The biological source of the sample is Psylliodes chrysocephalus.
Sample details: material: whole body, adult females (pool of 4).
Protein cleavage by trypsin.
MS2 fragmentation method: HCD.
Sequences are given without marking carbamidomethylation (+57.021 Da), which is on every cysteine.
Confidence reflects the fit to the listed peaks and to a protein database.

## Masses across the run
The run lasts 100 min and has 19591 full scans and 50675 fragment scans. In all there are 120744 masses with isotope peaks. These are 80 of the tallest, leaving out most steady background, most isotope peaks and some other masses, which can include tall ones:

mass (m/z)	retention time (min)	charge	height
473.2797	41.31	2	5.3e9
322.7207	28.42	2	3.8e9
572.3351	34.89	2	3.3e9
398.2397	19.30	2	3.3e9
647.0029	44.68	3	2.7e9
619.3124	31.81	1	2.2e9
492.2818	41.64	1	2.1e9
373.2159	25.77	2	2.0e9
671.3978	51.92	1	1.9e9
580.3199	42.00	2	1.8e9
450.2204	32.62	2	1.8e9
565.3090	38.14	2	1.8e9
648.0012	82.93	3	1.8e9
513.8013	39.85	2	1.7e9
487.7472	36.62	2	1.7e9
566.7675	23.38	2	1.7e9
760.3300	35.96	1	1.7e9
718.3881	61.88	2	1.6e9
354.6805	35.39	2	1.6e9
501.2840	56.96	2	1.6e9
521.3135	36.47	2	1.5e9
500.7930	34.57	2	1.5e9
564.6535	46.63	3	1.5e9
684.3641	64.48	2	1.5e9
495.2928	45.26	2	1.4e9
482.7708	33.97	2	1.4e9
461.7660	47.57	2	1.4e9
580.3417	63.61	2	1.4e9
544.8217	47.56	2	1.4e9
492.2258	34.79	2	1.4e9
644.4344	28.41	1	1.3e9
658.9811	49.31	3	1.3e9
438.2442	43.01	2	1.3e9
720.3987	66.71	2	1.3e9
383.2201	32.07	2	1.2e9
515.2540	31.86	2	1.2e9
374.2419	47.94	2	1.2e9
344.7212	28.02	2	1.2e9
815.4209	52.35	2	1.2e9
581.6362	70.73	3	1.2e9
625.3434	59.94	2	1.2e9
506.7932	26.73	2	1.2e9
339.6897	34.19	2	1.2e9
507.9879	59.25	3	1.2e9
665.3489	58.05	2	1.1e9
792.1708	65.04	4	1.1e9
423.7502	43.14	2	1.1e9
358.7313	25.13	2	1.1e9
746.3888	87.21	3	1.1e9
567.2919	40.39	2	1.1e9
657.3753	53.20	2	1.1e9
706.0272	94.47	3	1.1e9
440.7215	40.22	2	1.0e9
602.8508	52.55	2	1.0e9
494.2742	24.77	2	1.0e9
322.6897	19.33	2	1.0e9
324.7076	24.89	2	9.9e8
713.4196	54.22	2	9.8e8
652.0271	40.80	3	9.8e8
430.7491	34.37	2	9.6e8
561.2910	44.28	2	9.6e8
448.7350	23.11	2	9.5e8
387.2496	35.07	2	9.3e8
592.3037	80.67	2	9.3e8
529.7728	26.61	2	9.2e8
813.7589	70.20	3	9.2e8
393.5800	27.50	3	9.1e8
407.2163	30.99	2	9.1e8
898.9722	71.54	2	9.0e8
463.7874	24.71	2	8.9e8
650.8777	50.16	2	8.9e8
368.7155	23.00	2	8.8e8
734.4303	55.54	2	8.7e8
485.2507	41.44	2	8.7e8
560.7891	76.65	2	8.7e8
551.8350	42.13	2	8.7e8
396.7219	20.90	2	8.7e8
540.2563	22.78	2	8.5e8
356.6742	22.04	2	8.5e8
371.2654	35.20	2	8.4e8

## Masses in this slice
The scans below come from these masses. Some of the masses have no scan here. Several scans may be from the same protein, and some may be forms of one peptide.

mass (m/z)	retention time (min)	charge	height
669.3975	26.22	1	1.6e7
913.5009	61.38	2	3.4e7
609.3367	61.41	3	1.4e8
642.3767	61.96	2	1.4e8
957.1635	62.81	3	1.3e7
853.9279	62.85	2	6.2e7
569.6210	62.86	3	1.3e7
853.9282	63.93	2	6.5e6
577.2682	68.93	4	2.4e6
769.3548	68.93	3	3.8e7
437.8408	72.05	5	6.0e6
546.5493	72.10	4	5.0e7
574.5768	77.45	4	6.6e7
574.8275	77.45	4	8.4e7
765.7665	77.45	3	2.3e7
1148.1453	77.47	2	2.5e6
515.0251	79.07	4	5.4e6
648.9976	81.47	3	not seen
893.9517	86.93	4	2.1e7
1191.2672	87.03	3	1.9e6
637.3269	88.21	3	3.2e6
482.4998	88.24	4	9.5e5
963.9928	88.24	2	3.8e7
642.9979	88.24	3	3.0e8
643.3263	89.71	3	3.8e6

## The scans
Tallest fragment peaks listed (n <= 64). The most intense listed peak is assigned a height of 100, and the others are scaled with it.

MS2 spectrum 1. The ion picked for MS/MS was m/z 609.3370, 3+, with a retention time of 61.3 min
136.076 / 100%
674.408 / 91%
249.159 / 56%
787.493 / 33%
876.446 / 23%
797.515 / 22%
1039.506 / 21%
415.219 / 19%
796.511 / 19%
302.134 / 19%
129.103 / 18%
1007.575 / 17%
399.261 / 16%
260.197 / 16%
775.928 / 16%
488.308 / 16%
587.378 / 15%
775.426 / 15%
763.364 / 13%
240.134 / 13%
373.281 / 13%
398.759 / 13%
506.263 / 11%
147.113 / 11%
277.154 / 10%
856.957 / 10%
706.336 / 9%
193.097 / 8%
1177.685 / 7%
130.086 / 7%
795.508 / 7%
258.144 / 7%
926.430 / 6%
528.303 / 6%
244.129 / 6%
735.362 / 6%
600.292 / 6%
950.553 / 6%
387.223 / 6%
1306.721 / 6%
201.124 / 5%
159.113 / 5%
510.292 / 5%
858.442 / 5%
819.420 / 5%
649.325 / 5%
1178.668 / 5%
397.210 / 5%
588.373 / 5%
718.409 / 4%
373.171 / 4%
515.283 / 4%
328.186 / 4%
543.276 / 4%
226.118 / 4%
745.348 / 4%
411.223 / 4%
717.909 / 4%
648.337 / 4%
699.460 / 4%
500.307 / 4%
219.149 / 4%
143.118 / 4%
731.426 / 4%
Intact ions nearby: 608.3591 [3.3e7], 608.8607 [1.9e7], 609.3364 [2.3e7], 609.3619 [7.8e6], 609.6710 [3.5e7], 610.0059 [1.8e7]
Leading candidate: LYDKEGLGYISVDLLK, very high
Source protein: EF-hand domain-containing protein (PSYICH_LOCUS10773, A0A9P0D503)
What each peak is: imm(Y) at 136.076, y6 at 674.408, a2 at 249.159, y7 at 787.493, b8 at 876.446, b9 at 1039.506, int ISVD at 415.219, int SVD at 302.134, y1-H2O at 129.103, y9 at 1007.575, y2 at 260.197, y14 2+ iso1 at 775.928, y4 at 488.308, y5 at 587.378, y14 2+ at 775.426, int KE-H2O at 240.134, y3 at 373.281, y1 at 147.113, b2 at 277.154, y15 2+ at 856.957, b6 at 706.336, y11 at 1177.685, y1-NH3 at 130.086, int KE at 258.144, int DK at 244.129, y8 at 950.553, y12 at 1306.721, int IS at 201.124, b8-H2O at 858.442, b7 at 819.420, b5 at 649.325, y13 2+ iso1 at 718.409, int DKE at 373.171, int VDL at 328.186, y13 2+ at 717.909

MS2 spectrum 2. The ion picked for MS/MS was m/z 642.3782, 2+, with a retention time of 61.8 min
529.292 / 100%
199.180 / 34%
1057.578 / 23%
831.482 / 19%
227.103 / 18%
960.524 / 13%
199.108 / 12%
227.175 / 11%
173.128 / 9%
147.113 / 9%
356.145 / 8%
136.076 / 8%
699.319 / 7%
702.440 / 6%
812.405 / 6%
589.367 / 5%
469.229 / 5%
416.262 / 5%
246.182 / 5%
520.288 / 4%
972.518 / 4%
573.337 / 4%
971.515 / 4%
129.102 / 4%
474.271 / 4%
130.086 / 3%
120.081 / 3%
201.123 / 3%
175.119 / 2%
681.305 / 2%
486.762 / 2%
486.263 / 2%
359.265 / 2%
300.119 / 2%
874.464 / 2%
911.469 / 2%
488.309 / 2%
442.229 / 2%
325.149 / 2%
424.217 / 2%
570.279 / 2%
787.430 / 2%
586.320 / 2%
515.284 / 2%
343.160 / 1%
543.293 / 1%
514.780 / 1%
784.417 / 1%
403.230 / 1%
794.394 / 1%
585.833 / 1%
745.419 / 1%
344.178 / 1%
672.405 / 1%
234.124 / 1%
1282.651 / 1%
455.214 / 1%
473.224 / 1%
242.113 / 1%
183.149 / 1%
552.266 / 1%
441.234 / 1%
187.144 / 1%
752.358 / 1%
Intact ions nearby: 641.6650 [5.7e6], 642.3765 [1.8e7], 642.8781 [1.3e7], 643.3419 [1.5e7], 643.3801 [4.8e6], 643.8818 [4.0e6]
Leading candidate: LLPEELTEIVK, very high
Source protein: EF-hand domain-containing protein (PSYICH_LOCUS10773, A0A9P0D503)
What each peak is: y9 2+ at 529.292, a2 at 199.180, y9 at 1057.578, y7 at 831.482, int PE at 227.103, y8 at 960.524, int PE-CO at 199.108, b2 at 227.175, y1 at 147.113, int PEE at 356.145, int PEELTE at 699.319, y6 at 702.440, int LPEE at 469.229, y2 at 246.182, y9-H2O 2+ at 520.288, y1-H2O at 129.102, y1-NH3 at 130.086, y3 at 359.265, y4 at 488.309, int PEELT at 570.279, y10 2+ at 585.833, int EELT at 473.224

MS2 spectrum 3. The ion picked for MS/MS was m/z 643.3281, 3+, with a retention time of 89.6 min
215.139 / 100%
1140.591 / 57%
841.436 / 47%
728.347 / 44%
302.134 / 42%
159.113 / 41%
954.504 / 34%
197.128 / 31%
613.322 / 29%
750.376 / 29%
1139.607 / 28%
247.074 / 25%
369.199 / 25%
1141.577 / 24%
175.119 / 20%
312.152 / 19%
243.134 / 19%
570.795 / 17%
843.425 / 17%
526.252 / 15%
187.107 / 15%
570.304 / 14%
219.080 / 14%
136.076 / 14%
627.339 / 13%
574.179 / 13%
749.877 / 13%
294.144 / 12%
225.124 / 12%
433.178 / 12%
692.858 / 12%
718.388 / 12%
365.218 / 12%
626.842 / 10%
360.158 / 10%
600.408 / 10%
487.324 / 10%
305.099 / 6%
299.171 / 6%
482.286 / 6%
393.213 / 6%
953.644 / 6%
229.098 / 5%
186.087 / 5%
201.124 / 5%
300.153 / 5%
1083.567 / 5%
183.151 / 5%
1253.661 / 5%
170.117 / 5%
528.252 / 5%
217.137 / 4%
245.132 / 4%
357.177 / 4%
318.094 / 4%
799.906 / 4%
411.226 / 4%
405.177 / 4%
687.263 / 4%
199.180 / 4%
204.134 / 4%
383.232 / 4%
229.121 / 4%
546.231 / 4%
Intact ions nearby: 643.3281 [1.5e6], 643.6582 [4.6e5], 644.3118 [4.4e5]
Leading candidate: EISVDMIGQ[Deamidated]ILDMLGHR, very high
Source protein: EF-hand domain-containing protein (PSYICH_LOCUS10773, A0A9P0D503)
What each peak is: a2 at 215.139, y10 at 1140.591, y7 at 841.436, y6 at 728.347, int SVD at 302.134, int SV-CO at 159.113, y8 at 954.504, y5 at 613.322, y13 2+ at 750.376, int DM at 247.074, y3 at 369.199, y1 at 175.119, b3-H2O at 312.152, b2 at 243.134, y10 2+ at 570.795, y15 2+ at 843.425, b5-H2O at 526.252, int SV at 187.107, int DM-CO at 219.080, y11 2+ at 627.339, b2-H2O at 225.124, int SVDM at 433.178, y12 2+ at 692.858, int DMI at 360.158, y4 at 482.286, int IS at 201.124, int IGQ[Deamidated] at 300.153, y9 at 1083.567, y11 at 1253.661, int MI-CO at 217.137, int MI at 245.132, y14 2+ at 799.906, b4-H2O at 411.226, int LD at 229.121

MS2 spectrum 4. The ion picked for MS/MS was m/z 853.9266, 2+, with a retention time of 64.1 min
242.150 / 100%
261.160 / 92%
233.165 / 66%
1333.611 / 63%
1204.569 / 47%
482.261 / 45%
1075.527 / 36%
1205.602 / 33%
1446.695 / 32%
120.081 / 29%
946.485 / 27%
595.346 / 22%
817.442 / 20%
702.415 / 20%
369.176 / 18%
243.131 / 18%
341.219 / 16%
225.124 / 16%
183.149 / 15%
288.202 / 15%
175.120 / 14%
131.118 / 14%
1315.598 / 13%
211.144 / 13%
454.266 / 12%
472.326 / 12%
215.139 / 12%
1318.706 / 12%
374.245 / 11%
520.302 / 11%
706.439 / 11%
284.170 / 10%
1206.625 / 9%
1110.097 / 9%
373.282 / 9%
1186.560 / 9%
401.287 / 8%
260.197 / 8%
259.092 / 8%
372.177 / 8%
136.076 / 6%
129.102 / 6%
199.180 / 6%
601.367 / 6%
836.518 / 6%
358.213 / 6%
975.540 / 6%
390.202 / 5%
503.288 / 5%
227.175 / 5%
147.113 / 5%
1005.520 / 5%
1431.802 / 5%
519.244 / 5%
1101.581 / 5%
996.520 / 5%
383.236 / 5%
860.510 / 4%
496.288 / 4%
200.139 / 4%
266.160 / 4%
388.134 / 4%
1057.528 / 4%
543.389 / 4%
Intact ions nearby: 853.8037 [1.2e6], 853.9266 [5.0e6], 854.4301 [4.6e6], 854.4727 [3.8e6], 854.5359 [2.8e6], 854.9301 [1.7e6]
Leading candidate: FLIEEEEDTEAILR, very high
Source protein: EF-hand domain-containing protein (PSYICH_LOCUS10773, A0A9P0D503)
What each peak is: b2 at 261.160, a2 at 233.165, y11 at 1333.611, y10 at 1204.569, y9 at 1075.527, y12 at 1446.695, imm(F) at 120.081, y8 at 946.485, y7 at 817.442, y6 at 702.415, y2 at 288.202, y1 at 175.120, y11-H2O at 1315.598, y4 at 472.326, b3 at 374.245, y10-H2O at 1186.560, y3 at 401.287, int EE at 259.092, int IEE at 372.177, int LI-CO at 199.180, y5 at 601.367, b4 at 503.288, int LI at 227.175, int EEE at 388.134
Another precursor seems to contribute: LQVPIFTNNTLITEDLNIHVHK (3+, m/z 853.80): y1 at 147.113, b2 at 242.150, y2 at 284.170, b3 at 341.219, y4 at 520.302, y7 at 860.510, y8 at 975.540, y11 at 1318.706, y12 at 1431.802

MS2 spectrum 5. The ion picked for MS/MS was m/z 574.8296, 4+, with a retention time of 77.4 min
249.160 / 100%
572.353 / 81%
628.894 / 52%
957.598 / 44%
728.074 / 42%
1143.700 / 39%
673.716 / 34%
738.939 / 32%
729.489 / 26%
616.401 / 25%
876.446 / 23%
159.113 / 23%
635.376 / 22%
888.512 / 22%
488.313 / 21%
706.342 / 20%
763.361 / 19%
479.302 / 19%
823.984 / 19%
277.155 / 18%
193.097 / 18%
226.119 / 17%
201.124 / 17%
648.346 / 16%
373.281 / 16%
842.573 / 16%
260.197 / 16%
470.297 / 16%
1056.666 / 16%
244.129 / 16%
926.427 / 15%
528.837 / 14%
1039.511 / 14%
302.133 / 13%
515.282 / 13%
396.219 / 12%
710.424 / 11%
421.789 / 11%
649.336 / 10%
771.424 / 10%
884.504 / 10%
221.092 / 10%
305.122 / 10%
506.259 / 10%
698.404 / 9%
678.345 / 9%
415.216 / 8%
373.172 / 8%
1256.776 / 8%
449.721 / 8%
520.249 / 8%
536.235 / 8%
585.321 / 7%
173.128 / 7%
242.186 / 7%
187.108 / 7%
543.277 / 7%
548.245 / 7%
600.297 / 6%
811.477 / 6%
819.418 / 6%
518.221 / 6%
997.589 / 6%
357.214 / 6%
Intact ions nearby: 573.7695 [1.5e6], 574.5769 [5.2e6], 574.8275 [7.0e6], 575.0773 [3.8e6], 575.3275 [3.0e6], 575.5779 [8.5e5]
Leading candidate: LYDKEGLGYISVDLLKDILK picked at isotope +1, very high
Source protein: EF-hand domain-containing protein (PSYICH_LOCUS10773, A0A9P0D503)
What each peak is: a2 at 249.160, y10 2+ at 572.353, y11 2+ at 628.894, y8 at 957.598, y19 3+ at 728.074, y10 at 1143.700, y18 3+ at 673.716, y13 2+ at 738.939, y6 at 729.489, y5 at 616.401, b8 at 876.446, int SV-CO at 159.113, y17 3+ at 635.376, y16 2+ at 888.512, y4 at 488.313, b6 at 706.342, y8 2+ at 479.302, y15 2+ at 823.984, b2 at 277.155, int GY-CO at 193.097, int IS at 201.124, y3 at 373.281, y7 at 842.573, y2 at 260.197, y4-H2O at 470.297, y9 at 1056.666, int DK at 244.129, y9 2+ at 528.837, b9 at 1039.511, int SVD at 302.133, y12 2+ at 710.424, y7 2+ at 421.789, int GY at 221.092, a6 at 678.345, int ISVD at 415.216, int DKE at 373.172, y11 at 1256.776, int YDKE at 536.235, int IS-CO at 173.128, y2-H2O at 242.186, int SV at 187.108, b7 at 819.418, int LKD at 357.214

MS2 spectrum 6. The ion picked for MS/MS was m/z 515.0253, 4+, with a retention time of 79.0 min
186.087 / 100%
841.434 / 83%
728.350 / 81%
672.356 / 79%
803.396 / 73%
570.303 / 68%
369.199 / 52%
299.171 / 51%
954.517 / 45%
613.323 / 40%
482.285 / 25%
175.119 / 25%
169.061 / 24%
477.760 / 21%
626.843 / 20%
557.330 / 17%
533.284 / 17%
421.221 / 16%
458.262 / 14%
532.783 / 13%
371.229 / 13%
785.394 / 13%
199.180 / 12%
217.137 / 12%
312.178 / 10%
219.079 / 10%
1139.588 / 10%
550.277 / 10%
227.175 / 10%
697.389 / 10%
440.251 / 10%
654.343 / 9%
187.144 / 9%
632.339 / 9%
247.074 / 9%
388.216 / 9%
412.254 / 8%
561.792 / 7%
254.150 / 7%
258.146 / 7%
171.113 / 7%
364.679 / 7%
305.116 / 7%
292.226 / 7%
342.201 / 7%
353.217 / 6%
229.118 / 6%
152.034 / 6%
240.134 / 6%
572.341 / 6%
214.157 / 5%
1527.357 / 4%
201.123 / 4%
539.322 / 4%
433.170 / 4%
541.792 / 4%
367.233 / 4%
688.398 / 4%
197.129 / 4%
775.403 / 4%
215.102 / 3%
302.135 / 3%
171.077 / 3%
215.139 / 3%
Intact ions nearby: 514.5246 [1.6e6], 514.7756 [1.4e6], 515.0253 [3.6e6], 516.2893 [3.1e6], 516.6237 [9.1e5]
Leading candidate: KEISVDMIGQILDMLGHR picked at isotope +2, very high
Source protein: EF-hand domain-containing protein (PSYICH_LOCUS10773, A0A9P0D503)
What each peak is: int GQ at 186.087, y7 at 841.434, y6 at 728.350, b6 at 672.356, b7 at 803.396, y10 2+ at 570.303, y3 at 369.199, int IGQ at 299.171, y8 at 954.517, y5 at 613.323, y4 at 482.285, y1 at 175.119, y8 2+ at 477.760, y11 2+ at 626.843, b5 at 557.330, y9-H2O 2+ iso1 at 533.284, y7 2+ at 421.221, b4 at 458.262, y9-H2O 2+ at 532.783, b3 at 371.229, int IL-CO at 199.180, y2 at 312.178, int DM-CO at 219.079, int IL at 227.175, b4-H2O at 440.251, b6-H2O at 654.343, int DM at 247.074, int IGQI at 412.254, y10-NH3 2+ at 561.792, b2 at 258.146, int IG at 171.113, y6 2+ at 364.679, int ILD at 342.201, b3-H2O at 353.217, int LD at 229.118, b2-H2O at 240.134, int IS at 201.123, b5-H2O at 539.322, y9 2+ at 541.792, a7 at 775.403, int VD at 215.102, int SVD at 302.135

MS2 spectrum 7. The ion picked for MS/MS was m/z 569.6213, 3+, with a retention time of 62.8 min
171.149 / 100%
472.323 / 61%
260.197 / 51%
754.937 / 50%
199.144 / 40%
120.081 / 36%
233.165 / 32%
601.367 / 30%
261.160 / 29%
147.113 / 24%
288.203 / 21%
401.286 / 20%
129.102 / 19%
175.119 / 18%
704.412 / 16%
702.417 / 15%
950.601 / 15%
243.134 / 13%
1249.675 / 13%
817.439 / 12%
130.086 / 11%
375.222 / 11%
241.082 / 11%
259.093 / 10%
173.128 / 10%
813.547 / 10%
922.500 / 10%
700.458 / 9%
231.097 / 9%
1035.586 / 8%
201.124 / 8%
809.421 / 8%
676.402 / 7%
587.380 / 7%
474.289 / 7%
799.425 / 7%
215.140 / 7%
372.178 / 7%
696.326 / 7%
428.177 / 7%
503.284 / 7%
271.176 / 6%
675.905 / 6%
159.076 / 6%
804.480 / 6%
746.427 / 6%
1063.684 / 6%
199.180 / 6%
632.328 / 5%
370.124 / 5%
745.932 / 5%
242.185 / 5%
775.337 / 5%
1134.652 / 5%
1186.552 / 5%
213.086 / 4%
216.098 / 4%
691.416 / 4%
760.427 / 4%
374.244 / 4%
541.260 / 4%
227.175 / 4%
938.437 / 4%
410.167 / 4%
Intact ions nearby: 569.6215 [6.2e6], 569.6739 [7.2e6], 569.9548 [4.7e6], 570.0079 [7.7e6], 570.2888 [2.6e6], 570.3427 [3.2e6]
The same neutral mass as scan 4, in a different charge state. The peaks in common include that scan's b4, y1, y2, y3, y4, y5, y6 and y7.
Leading candidate: FLIEEEEDTEAILR, very high
Source protein: EF-hand domain-containing protein (PSYICH_LOCUS10773, A0A9P0D503)
What each peak is: y4 at 472.323, imm(F) at 120.081, a2 at 233.165, y5 at 601.367, b2 at 261.160, y2 at 288.203, y3 at 401.286, y1 at 175.119, y6 at 702.417, y7 at 817.439, y7-H2O at 799.425, int IEE at 372.178, b4 at 503.284, y2-NH3 at 271.176, b5 at 632.328, y10-H2O at 1186.552, b3 at 374.244

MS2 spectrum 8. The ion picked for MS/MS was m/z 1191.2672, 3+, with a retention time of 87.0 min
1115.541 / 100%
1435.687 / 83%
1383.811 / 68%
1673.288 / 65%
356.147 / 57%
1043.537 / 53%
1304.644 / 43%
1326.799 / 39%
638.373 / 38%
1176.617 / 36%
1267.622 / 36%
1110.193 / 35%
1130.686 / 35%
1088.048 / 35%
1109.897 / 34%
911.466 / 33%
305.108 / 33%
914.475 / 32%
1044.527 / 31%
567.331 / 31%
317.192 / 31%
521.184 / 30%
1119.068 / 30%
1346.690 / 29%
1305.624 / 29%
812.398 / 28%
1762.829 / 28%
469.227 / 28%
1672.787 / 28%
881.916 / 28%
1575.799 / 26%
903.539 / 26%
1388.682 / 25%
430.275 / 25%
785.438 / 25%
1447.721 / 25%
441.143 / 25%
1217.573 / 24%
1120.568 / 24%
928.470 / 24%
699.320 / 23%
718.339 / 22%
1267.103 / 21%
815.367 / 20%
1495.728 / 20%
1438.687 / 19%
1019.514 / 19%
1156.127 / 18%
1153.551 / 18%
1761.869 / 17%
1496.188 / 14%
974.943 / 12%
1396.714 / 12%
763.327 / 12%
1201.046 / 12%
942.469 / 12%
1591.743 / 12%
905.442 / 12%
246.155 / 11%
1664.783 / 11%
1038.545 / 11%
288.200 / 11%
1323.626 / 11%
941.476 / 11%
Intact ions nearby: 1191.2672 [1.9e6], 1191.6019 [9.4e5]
Leading candidate: LLPEELTEIVKEIDADGNGVMNFEEFAHLAAR picked at isotope +1, very high
Source protein: EF-hand domain-containing protein (PSYICH_LOCUS10773, A0A9P0D503)
What each peak is: y30 3+ at 1115.541, y12 at 1435.687, y30 2+ iso1 at 1673.288, y9 at 1043.537, y11 at 1304.644, y6 at 638.373, y8 at 914.475, y5 at 567.331, y3 at 317.192, y16 at 1762.829, int LPEE at 469.227, y30 2+ at 1672.787, y16 2+ at 881.916, y4 at 430.275, y7 at 785.438, y22 2+ at 1217.573, int PEELTE at 699.320, y12 2+ at 718.339, y23 2+ at 1267.103, y26 2+ at 1438.687, y18 2+ at 974.943, y14 at 1591.743, y2 at 246.155, y24 2+ at 1323.626

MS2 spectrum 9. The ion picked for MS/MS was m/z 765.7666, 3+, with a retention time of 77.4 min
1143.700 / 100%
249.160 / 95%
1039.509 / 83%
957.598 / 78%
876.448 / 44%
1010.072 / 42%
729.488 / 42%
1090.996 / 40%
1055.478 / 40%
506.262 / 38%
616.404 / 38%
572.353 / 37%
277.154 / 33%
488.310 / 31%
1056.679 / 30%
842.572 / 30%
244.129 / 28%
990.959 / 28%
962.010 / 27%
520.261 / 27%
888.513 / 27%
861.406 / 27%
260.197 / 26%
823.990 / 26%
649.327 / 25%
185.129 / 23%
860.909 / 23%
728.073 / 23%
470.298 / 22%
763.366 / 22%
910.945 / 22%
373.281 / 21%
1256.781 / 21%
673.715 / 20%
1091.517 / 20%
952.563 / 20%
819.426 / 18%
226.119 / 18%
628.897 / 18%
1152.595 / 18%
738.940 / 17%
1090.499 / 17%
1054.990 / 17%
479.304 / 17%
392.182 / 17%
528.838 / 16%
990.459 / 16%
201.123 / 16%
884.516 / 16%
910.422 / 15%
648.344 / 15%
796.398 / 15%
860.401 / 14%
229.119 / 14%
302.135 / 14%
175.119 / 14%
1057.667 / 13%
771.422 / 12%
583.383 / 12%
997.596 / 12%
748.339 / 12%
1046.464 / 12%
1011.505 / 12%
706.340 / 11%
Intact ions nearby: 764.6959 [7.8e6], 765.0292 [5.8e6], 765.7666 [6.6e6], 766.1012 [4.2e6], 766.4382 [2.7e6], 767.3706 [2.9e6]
Relative to scan 1, the neutral mass is about 469.29 Da heavier. The peaks in common include that scan's b2, b6, b7, b8, b9, y2, y3 and y4. Shifted by that mass, divided by the ion's charge: that scan's y1 to 616.404 (y5 here), y6 to 1143.700 (y10 here), y7 to 1256.781 (y11 here), y13 2+ to 952.563 (y17 2+ here), y14 2+ to 1010.072 (y18 2+ here).
Leading candidate: LYDKEGLGYISVDLLKDILK, very high
Source protein: EF-hand domain-containing protein (PSYICH_LOCUS10773, A0A9P0D503)
What each peak is: y10 at 1143.700, a2 at 249.160, b9 at 1039.509, y8 at 957.598, b8 at 876.448, y18 2+ at 1010.072, y6 at 729.488, y5 at 616.404, y10 2+ at 572.353, b2 at 277.154, y4 at 488.310, y7 at 842.572, int DK at 244.129, b17 2+ at 962.010, b9 2+ at 520.261, y16 2+ at 888.513, y2 at 260.197, y15 2+ at 823.990, y19 3+ at 728.073, y4-H2O at 470.298, y3 at 373.281, y11 at 1256.781, y18 3+ at 673.715, y17 2+ at 952.563, b7 at 819.426, y11 2+ at 628.897, b10 at 1152.595, y13 2+ at 738.940, y8 2+ at 479.304, b3 at 392.182, y9 2+ at 528.838, int IS at 201.123, int DL at 229.119, int SVD at 302.135, b6 at 706.340

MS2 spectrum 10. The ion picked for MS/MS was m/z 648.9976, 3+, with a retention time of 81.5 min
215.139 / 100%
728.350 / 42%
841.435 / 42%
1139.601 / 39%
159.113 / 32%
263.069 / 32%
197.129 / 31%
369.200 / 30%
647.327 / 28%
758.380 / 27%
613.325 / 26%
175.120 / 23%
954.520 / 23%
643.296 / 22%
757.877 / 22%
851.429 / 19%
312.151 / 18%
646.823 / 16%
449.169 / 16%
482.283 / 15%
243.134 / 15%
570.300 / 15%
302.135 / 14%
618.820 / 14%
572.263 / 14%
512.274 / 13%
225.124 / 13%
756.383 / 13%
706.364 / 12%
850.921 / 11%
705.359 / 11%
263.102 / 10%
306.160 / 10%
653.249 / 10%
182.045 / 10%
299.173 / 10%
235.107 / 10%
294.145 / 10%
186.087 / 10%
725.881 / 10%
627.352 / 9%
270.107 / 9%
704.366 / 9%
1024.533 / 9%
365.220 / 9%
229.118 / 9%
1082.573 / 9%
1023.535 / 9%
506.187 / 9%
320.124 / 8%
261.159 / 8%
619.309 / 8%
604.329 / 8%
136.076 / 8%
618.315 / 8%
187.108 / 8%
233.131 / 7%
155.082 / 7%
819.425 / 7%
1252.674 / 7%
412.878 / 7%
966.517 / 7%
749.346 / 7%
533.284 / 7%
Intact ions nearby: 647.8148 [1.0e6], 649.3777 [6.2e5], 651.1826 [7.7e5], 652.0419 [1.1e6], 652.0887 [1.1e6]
Leading candidate: EISVDM[Oxidation]IGQILDMLGHR picked at isotope +2, very high
Source protein: EF-hand domain-containing protein (PSYICH_LOCUS10773, A0A9P0D503)
What each peak is: a2 at 215.139, y6 at 728.350, y7 at 841.435, y10 at 1139.601, int SV-CO at 159.113, int DM[Oxidation] at 263.069, y3 at 369.200, y13 2+ iso1 at 758.380, y5 at 613.325, y1 at 175.120, y8 at 954.520, y13 2+ at 757.877, y15 2+ iso1 at 851.429, b3-H2O at 312.151, int SVDM[Oxidation] at 449.169, y4 at 482.283, b2 at 243.134, y10 2+ at 570.300, int SVD at 302.135, b2-H2O at 225.124, y15 2+ at 850.921, int IGQ at 299.173, int GQ at 186.087, y13-CH4SO 2+ at 725.881, int LD at 229.118, y9 at 1082.573, int SV at 187.108, y4-NH3 2+ at 233.131, y11 at 1252.674, y9-NH3 2+ at 533.284

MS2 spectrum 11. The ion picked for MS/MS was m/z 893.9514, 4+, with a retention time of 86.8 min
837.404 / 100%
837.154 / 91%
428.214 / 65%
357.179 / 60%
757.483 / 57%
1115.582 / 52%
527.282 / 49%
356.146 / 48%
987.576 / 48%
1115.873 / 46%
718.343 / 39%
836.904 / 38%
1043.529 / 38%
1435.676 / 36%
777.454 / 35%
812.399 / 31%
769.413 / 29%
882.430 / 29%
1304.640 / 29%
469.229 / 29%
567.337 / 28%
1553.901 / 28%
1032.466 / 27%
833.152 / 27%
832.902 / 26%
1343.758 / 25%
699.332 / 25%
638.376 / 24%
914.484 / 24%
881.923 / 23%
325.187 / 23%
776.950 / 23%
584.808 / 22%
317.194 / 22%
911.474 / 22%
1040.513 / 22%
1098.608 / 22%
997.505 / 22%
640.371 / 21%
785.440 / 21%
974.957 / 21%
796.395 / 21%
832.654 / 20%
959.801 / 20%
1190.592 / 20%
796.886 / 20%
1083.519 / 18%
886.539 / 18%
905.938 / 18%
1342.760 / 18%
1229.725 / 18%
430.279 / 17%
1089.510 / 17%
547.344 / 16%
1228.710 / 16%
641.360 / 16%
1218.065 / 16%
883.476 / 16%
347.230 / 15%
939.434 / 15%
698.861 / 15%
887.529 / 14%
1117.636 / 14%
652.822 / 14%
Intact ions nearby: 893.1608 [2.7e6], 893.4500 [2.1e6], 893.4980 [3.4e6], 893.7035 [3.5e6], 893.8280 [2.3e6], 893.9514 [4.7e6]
Leading candidate: LLPEELTEIVKEIDADGNGVMNFEEFAHLAAR picked at isotope +2, high
Source protein: EF-hand domain-containing protein (PSYICH_LOCUS10773, A0A9P0D503)
What each peak is: y30 4+ iso2 at 837.404, y30 4+ iso1 at 837.154, int PEE at 356.146, y12 2+ at 718.343, y30 4+ at 836.904, y9 at 1043.529, y12 at 1435.676, y16 2+ iso1 at 882.430, y11 at 1304.640, int LPEE at 469.229, y5 at 567.337, y19 2+ at 1032.466, y6 at 638.376, y8 at 914.484, y16 2+ at 881.923, y3 at 317.194, y7 at 785.440, y18 2+ at 974.957, y14 2+ at 796.395, y10 at 1190.592, y4 at 430.279, y17 2+ at 939.434, y11 2+ at 652.822

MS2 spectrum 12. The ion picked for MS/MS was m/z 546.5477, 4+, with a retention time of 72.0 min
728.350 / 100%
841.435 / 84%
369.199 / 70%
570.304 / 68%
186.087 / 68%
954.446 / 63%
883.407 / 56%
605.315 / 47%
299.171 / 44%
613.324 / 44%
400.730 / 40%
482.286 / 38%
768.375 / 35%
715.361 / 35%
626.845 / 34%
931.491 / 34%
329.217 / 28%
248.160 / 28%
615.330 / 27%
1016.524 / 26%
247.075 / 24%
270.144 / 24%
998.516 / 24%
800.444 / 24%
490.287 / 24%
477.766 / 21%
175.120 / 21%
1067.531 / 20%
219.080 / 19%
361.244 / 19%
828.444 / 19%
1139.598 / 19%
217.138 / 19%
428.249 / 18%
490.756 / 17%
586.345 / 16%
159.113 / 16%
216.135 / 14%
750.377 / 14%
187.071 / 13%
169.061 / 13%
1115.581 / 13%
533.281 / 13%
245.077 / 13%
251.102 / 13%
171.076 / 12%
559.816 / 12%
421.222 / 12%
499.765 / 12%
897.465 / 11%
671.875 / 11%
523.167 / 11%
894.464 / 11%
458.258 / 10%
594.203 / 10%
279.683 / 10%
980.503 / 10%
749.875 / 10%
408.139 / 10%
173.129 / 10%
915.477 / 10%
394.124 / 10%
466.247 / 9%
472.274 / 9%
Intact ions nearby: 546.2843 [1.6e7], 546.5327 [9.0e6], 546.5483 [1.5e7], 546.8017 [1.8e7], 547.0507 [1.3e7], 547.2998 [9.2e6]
Relative to scan 3, this peptide measures about 255.20 Da heavier. The peaks in common include that scan's y1, y3, y4, y5, y6 and y7.
Leading candidate: KKEISVDMIGQILDMLGHR, very high
Source protein: EF-hand domain-containing protein (PSYICH_LOCUS10773, A0A9P0D503)
What each peak is: y6 at 728.350, y7 at 841.435, y3 at 369.199, y10 2+ at 570.304, int GQ at 186.087, int IGQ at 299.171, y5 at 613.324, b7 2+ at 400.730, y4 at 482.286, y11 2+ at 626.845, b8 at 931.491, b11 2+ at 615.330, int DM at 247.075, b7 at 800.444, y8 2+ at 477.766, y1 at 175.120, int DM-CO at 219.080, y10 at 1139.598, y13 2+ iso1 at 750.377, y14 3+ at 533.281, y7 2+ at 421.222, b12 2+ at 671.875, y13 2+ at 749.875, b8 2+ at 466.247
Another precursor seems to contribute: SKIEQELSTVIADYDEITK (4+, m/z 546.28): b2 at 216.135, y2 at 248.160, b3 at 329.217, y3 at 361.244, b4 at 458.258, y4 at 490.287, y5 at 605.315, b6 at 715.361, y6 at 768.375, b7 at 828.444, y7 at 883.407, b8 at 915.477, y8 at 954.446, b9 at 1016.524, y9 at 1067.531

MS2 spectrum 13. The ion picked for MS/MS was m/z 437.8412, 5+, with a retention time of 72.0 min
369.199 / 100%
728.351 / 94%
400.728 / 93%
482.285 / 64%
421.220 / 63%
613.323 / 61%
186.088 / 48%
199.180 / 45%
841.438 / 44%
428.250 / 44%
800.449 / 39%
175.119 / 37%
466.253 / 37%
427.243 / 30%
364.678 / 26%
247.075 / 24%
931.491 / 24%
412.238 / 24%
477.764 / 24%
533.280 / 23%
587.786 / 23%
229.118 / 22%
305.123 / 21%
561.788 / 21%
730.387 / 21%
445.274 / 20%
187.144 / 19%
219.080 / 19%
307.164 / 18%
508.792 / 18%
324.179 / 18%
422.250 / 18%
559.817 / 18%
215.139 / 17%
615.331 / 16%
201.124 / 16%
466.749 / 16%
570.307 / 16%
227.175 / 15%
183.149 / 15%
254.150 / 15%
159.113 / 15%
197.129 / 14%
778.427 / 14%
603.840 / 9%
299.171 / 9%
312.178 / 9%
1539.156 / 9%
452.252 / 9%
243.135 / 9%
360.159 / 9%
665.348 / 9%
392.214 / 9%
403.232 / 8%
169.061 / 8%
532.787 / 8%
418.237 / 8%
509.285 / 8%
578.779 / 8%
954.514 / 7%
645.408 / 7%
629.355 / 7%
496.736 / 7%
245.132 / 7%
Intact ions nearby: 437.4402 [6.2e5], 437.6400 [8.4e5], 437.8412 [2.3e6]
Leading candidate: KKEISVDMIGQILDMLGHR picked at isotope +2, very high
Source protein: EF-hand domain-containing protein (PSYICH_LOCUS10773, A0A9P0D503)
What each peak is: y3 at 369.199, y6 at 728.351, b7 2+ at 400.728, y4 at 482.285, y7 2+ at 421.220, y5 at 613.323, int GQ at 186.088, int IL-CO at 199.180, y7 at 841.438, b7 at 800.449, y1 at 175.119, b8 2+ at 466.253, y6 2+ at 364.678, int DM at 247.075, b8 at 931.491, y8 2+ at 477.764, y14 3+ at 533.280, int LD at 229.118, y10-NH3 2+ at 561.788, int DM-CO at 219.080, y5 2+ at 307.164, int EI-CO at 215.139, b11 2+ at 615.331, int IS at 201.124, y10 2+ at 570.307, int IL at 227.175, int IGQ at 299.171, y2 at 312.178, int EI at 243.135, int DMI at 360.159, b7-NH3 2+ at 392.214, y9-H2O 2+ at 532.787, y11 3+ at 418.237, y8 at 954.514, int MI at 245.132

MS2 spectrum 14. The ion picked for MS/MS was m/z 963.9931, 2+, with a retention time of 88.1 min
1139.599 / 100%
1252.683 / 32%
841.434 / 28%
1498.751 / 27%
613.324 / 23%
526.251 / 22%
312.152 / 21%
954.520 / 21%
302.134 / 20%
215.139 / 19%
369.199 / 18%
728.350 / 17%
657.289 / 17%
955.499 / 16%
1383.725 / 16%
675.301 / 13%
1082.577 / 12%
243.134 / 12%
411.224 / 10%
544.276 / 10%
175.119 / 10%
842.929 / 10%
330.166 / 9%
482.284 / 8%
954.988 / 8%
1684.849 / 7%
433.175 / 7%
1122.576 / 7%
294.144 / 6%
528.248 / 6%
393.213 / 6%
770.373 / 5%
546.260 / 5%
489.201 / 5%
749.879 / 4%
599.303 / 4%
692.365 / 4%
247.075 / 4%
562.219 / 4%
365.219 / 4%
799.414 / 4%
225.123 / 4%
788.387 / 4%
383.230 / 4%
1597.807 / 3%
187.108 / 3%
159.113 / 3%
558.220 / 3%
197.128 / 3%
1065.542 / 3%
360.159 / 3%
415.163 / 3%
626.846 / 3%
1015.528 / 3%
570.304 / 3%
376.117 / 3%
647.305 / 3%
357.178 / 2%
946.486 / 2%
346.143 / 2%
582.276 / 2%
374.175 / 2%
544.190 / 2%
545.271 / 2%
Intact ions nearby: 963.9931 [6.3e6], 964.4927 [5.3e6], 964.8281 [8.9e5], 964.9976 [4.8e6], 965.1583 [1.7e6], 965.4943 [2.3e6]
Compared with scan 3, this peptide measures about 0.99 Da lighter. Recurring here: scan 3's b2, y1, y3, y4, y5, y6, y7 and y8. Shifted by that mass, divided by the ion's charge: that scan's y9 to 1082.577, y10 to 1139.599, y10 2+ to 570.304, y11 to 1252.683, y11 2+ to 626.846.
Leading candidate: EISVDMIGQILDMLGHR, very high
Source protein: EF-hand domain-containing protein (PSYICH_LOCUS10773, A0A9P0D503)
What each peak is: y10 at 1139.599, y11 at 1252.683, y7 at 841.434, y13 at 1498.751, y5 at 613.324, b5-H2O at 526.251, b3-H2O at 312.152, y8 at 954.520, int SVD at 302.134, a2 at 215.139, y3 at 369.199, y6 at 728.350, b6-H2O at 657.289, y12 at 1383.725, b6 at 675.301, y9 at 1082.577, b2 at 243.134, b4-H2O at 411.224, y1 at 175.119, y15 2+ at 842.929, b3 at 330.166, y4 at 482.284, p-H2O 2+ at 954.988, y15 at 1684.849, int SVDM at 433.175, y10-NH3 at 1122.576, b7-H2O at 770.373, y13 2+ at 749.879, y12 2+ at 692.365, int DM at 247.075, y14 2+ at 799.414, b2-H2O at 225.123, b7 at 788.387, y14 at 1597.807, int SV at 187.108, int SV-CO at 159.113, y9-NH3 at 1065.542, int DMI at 360.159, y11 2+ at 626.846, y10 2+ at 570.304, a6 at 647.305, int VDM at 346.143

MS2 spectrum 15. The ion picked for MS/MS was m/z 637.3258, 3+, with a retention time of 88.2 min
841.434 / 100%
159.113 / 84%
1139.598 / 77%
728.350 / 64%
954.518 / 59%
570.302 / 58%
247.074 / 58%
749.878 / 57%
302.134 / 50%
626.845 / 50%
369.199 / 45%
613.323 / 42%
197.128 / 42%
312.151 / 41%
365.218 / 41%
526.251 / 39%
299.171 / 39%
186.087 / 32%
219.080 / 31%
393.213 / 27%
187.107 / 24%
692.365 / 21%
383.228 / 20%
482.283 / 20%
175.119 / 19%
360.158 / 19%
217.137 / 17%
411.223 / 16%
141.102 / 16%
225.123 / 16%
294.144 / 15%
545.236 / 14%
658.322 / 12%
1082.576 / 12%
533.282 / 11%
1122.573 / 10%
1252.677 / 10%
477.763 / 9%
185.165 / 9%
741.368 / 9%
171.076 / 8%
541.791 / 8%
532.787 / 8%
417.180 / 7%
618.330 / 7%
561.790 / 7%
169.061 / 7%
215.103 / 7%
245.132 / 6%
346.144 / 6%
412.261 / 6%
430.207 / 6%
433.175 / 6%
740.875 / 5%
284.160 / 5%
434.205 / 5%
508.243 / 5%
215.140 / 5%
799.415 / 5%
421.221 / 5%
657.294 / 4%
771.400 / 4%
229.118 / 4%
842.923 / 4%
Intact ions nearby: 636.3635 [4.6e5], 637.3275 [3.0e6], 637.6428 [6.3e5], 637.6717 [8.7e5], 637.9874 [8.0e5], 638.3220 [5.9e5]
Leading candidate: no confident match

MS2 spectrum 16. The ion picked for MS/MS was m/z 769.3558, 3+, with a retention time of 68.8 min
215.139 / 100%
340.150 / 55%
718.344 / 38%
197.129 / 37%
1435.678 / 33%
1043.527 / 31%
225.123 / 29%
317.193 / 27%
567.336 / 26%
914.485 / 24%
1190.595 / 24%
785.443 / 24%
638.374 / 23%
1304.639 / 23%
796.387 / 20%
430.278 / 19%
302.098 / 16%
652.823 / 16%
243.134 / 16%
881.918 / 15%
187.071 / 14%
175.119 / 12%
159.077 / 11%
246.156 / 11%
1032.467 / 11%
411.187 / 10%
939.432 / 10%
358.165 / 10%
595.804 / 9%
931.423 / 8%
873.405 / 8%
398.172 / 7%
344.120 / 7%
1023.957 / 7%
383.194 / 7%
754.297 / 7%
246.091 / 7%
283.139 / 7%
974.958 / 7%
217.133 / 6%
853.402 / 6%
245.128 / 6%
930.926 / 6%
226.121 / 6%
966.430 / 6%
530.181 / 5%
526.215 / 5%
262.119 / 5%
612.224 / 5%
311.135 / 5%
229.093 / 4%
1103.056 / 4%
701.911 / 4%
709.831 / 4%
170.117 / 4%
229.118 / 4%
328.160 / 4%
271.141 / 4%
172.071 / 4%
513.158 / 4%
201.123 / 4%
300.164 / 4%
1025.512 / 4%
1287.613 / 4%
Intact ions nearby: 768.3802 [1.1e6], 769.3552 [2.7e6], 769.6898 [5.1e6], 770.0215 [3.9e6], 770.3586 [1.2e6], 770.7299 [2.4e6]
Leading candidate: EIDADGNGVMNFEEFAHLAAR, very high
Source protein: EF-hand domain-containing protein (PSYICH_LOCUS10773, A0A9P0D503)
What each peak is: a2 at 215.139, b3-H2O at 340.150, y12 2+ at 718.344, y12 at 1435.678, y9 at 1043.527, b2-H2O at 225.123, y3 at 317.193, y5 at 567.336, y8 at 914.485, y10 at 1190.595, y7 at 785.443, y6 at 638.374, y11 at 1304.639, y14 2+ at 796.387, y4 at 430.278, int DAD at 302.098, y11 2+ at 652.823, b2 at 243.134, y16 2+ at 881.918, int DA at 187.071, y1 at 175.119, int DA-CO at 159.077, y2 at 246.156, y19 2+ at 1032.467, b4-H2O at 411.187, y17 2+ at 939.432, b3 at 358.165, y10 2+ at 595.804, y17-NH3 2+ iso1 at 931.423, y16-NH3 2+ at 873.405, int DGNG at 344.120, y19-NH3 2+ at 1023.957, b8-H2O at 754.297, int MN at 246.091, y18 2+ at 974.958, y15 2+ at 853.402, y17-NH3 2+ at 930.926, b5-H2O at 526.215, int NF at 262.119, int GNG at 229.093, y12-NH3 2+ at 709.831, int ID at 229.118, int GNGV at 328.160, int NGV at 271.141, int GN at 172.071, int ID-CO at 201.123, y3-NH3 at 300.164, y9-H2O at 1025.512, y11-NH3 at 1287.613

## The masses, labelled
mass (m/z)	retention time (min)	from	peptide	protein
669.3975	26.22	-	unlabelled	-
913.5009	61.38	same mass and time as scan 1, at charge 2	LYDKEGLGYISVDLLK	EF-hand domain-containing protein (A0A9P0D503)
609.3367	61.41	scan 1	LYDKEGLGYISVDLLK	EF-hand domain-containing protein (A0A9P0D503)
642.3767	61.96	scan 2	LLPEELTEIVK	EF-hand domain-containing protein (A0A9P0D503)
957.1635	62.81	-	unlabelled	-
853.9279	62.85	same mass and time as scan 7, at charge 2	FLIEEEEDTEAILR	EF-hand domain-containing protein (A0A9P0D503)
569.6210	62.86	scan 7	FLIEEEEDTEAILR	EF-hand domain-containing protein (A0A9P0D503)
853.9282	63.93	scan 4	FLIEEEEDTEAILR	EF-hand domain-containing protein (A0A9P0D503)
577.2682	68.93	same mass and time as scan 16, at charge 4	EIDADGNGVMNFEEFAHLAAR	EF-hand domain-containing protein (A0A9P0D503)
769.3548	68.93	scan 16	EIDADGNGVMNFEEFAHLAAR	EF-hand domain-containing protein (A0A9P0D503)
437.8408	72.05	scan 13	KKEISVDMIGQILDMLGHR picked at isotope +2	EF-hand domain-containing protein (A0A9P0D503)
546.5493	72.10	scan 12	KKEISVDMIGQILDMLGHR	EF-hand domain-containing protein (A0A9P0D503)
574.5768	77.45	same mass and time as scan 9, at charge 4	LYDKEGLGYISVDLLKDILK	EF-hand domain-containing protein (A0A9P0D503)
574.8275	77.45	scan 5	LYDKEGLGYISVDLLKDILK picked at isotope +1	EF-hand domain-containing protein (A0A9P0D503)
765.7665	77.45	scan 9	LYDKEGLGYISVDLLKDILK	EF-hand domain-containing protein (A0A9P0D503)
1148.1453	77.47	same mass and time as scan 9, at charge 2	LYDKEGLGYISVDLLKDILK	EF-hand domain-containing protein (A0A9P0D503)
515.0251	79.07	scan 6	KEISVDMIGQILDMLGHR picked at isotope +2	EF-hand domain-containing protein (A0A9P0D503)
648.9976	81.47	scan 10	EISVDM[Oxidation]IGQILDMLGHR picked at isotope +2	EF-hand domain-containing protein (A0A9P0D503)
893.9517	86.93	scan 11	LLPEELTEIVKEIDADGNGVMNFEEFAHLAAR picked at isotope +2	EF-hand domain-containing protein (A0A9P0D503)
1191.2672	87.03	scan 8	LLPEELTEIVKEIDADGNGVMNFEEFAHLAAR picked at isotope +1	EF-hand domain-containing protein (A0A9P0D503)
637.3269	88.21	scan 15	unlabelled	-
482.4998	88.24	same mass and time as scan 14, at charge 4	EISVDMIGQILDMLGHR	EF-hand domain-containing protein (A0A9P0D503)
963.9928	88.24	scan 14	EISVDMIGQILDMLGHR	EF-hand domain-containing protein (A0A9P0D503)
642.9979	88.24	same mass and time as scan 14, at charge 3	EISVDMIGQILDMLGHR	EF-hand domain-containing protein (A0A9P0D503)
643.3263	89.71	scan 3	EISVDMIGQ[Deamidated]ILDMLGHR	EF-hand domain-containing protein (A0A9P0D503)

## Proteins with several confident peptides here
- Scans 1, 2, 3, 4, 5, 6, 7, 8, 9, 10, 11, 12, 13, 14 and 16: 9 peptides of EF-hand domain-containing protein (PSYICH_LOCUS10773, A0A9P0D503). These scans cover residues 39-103 and 111-130 of its 167 residues.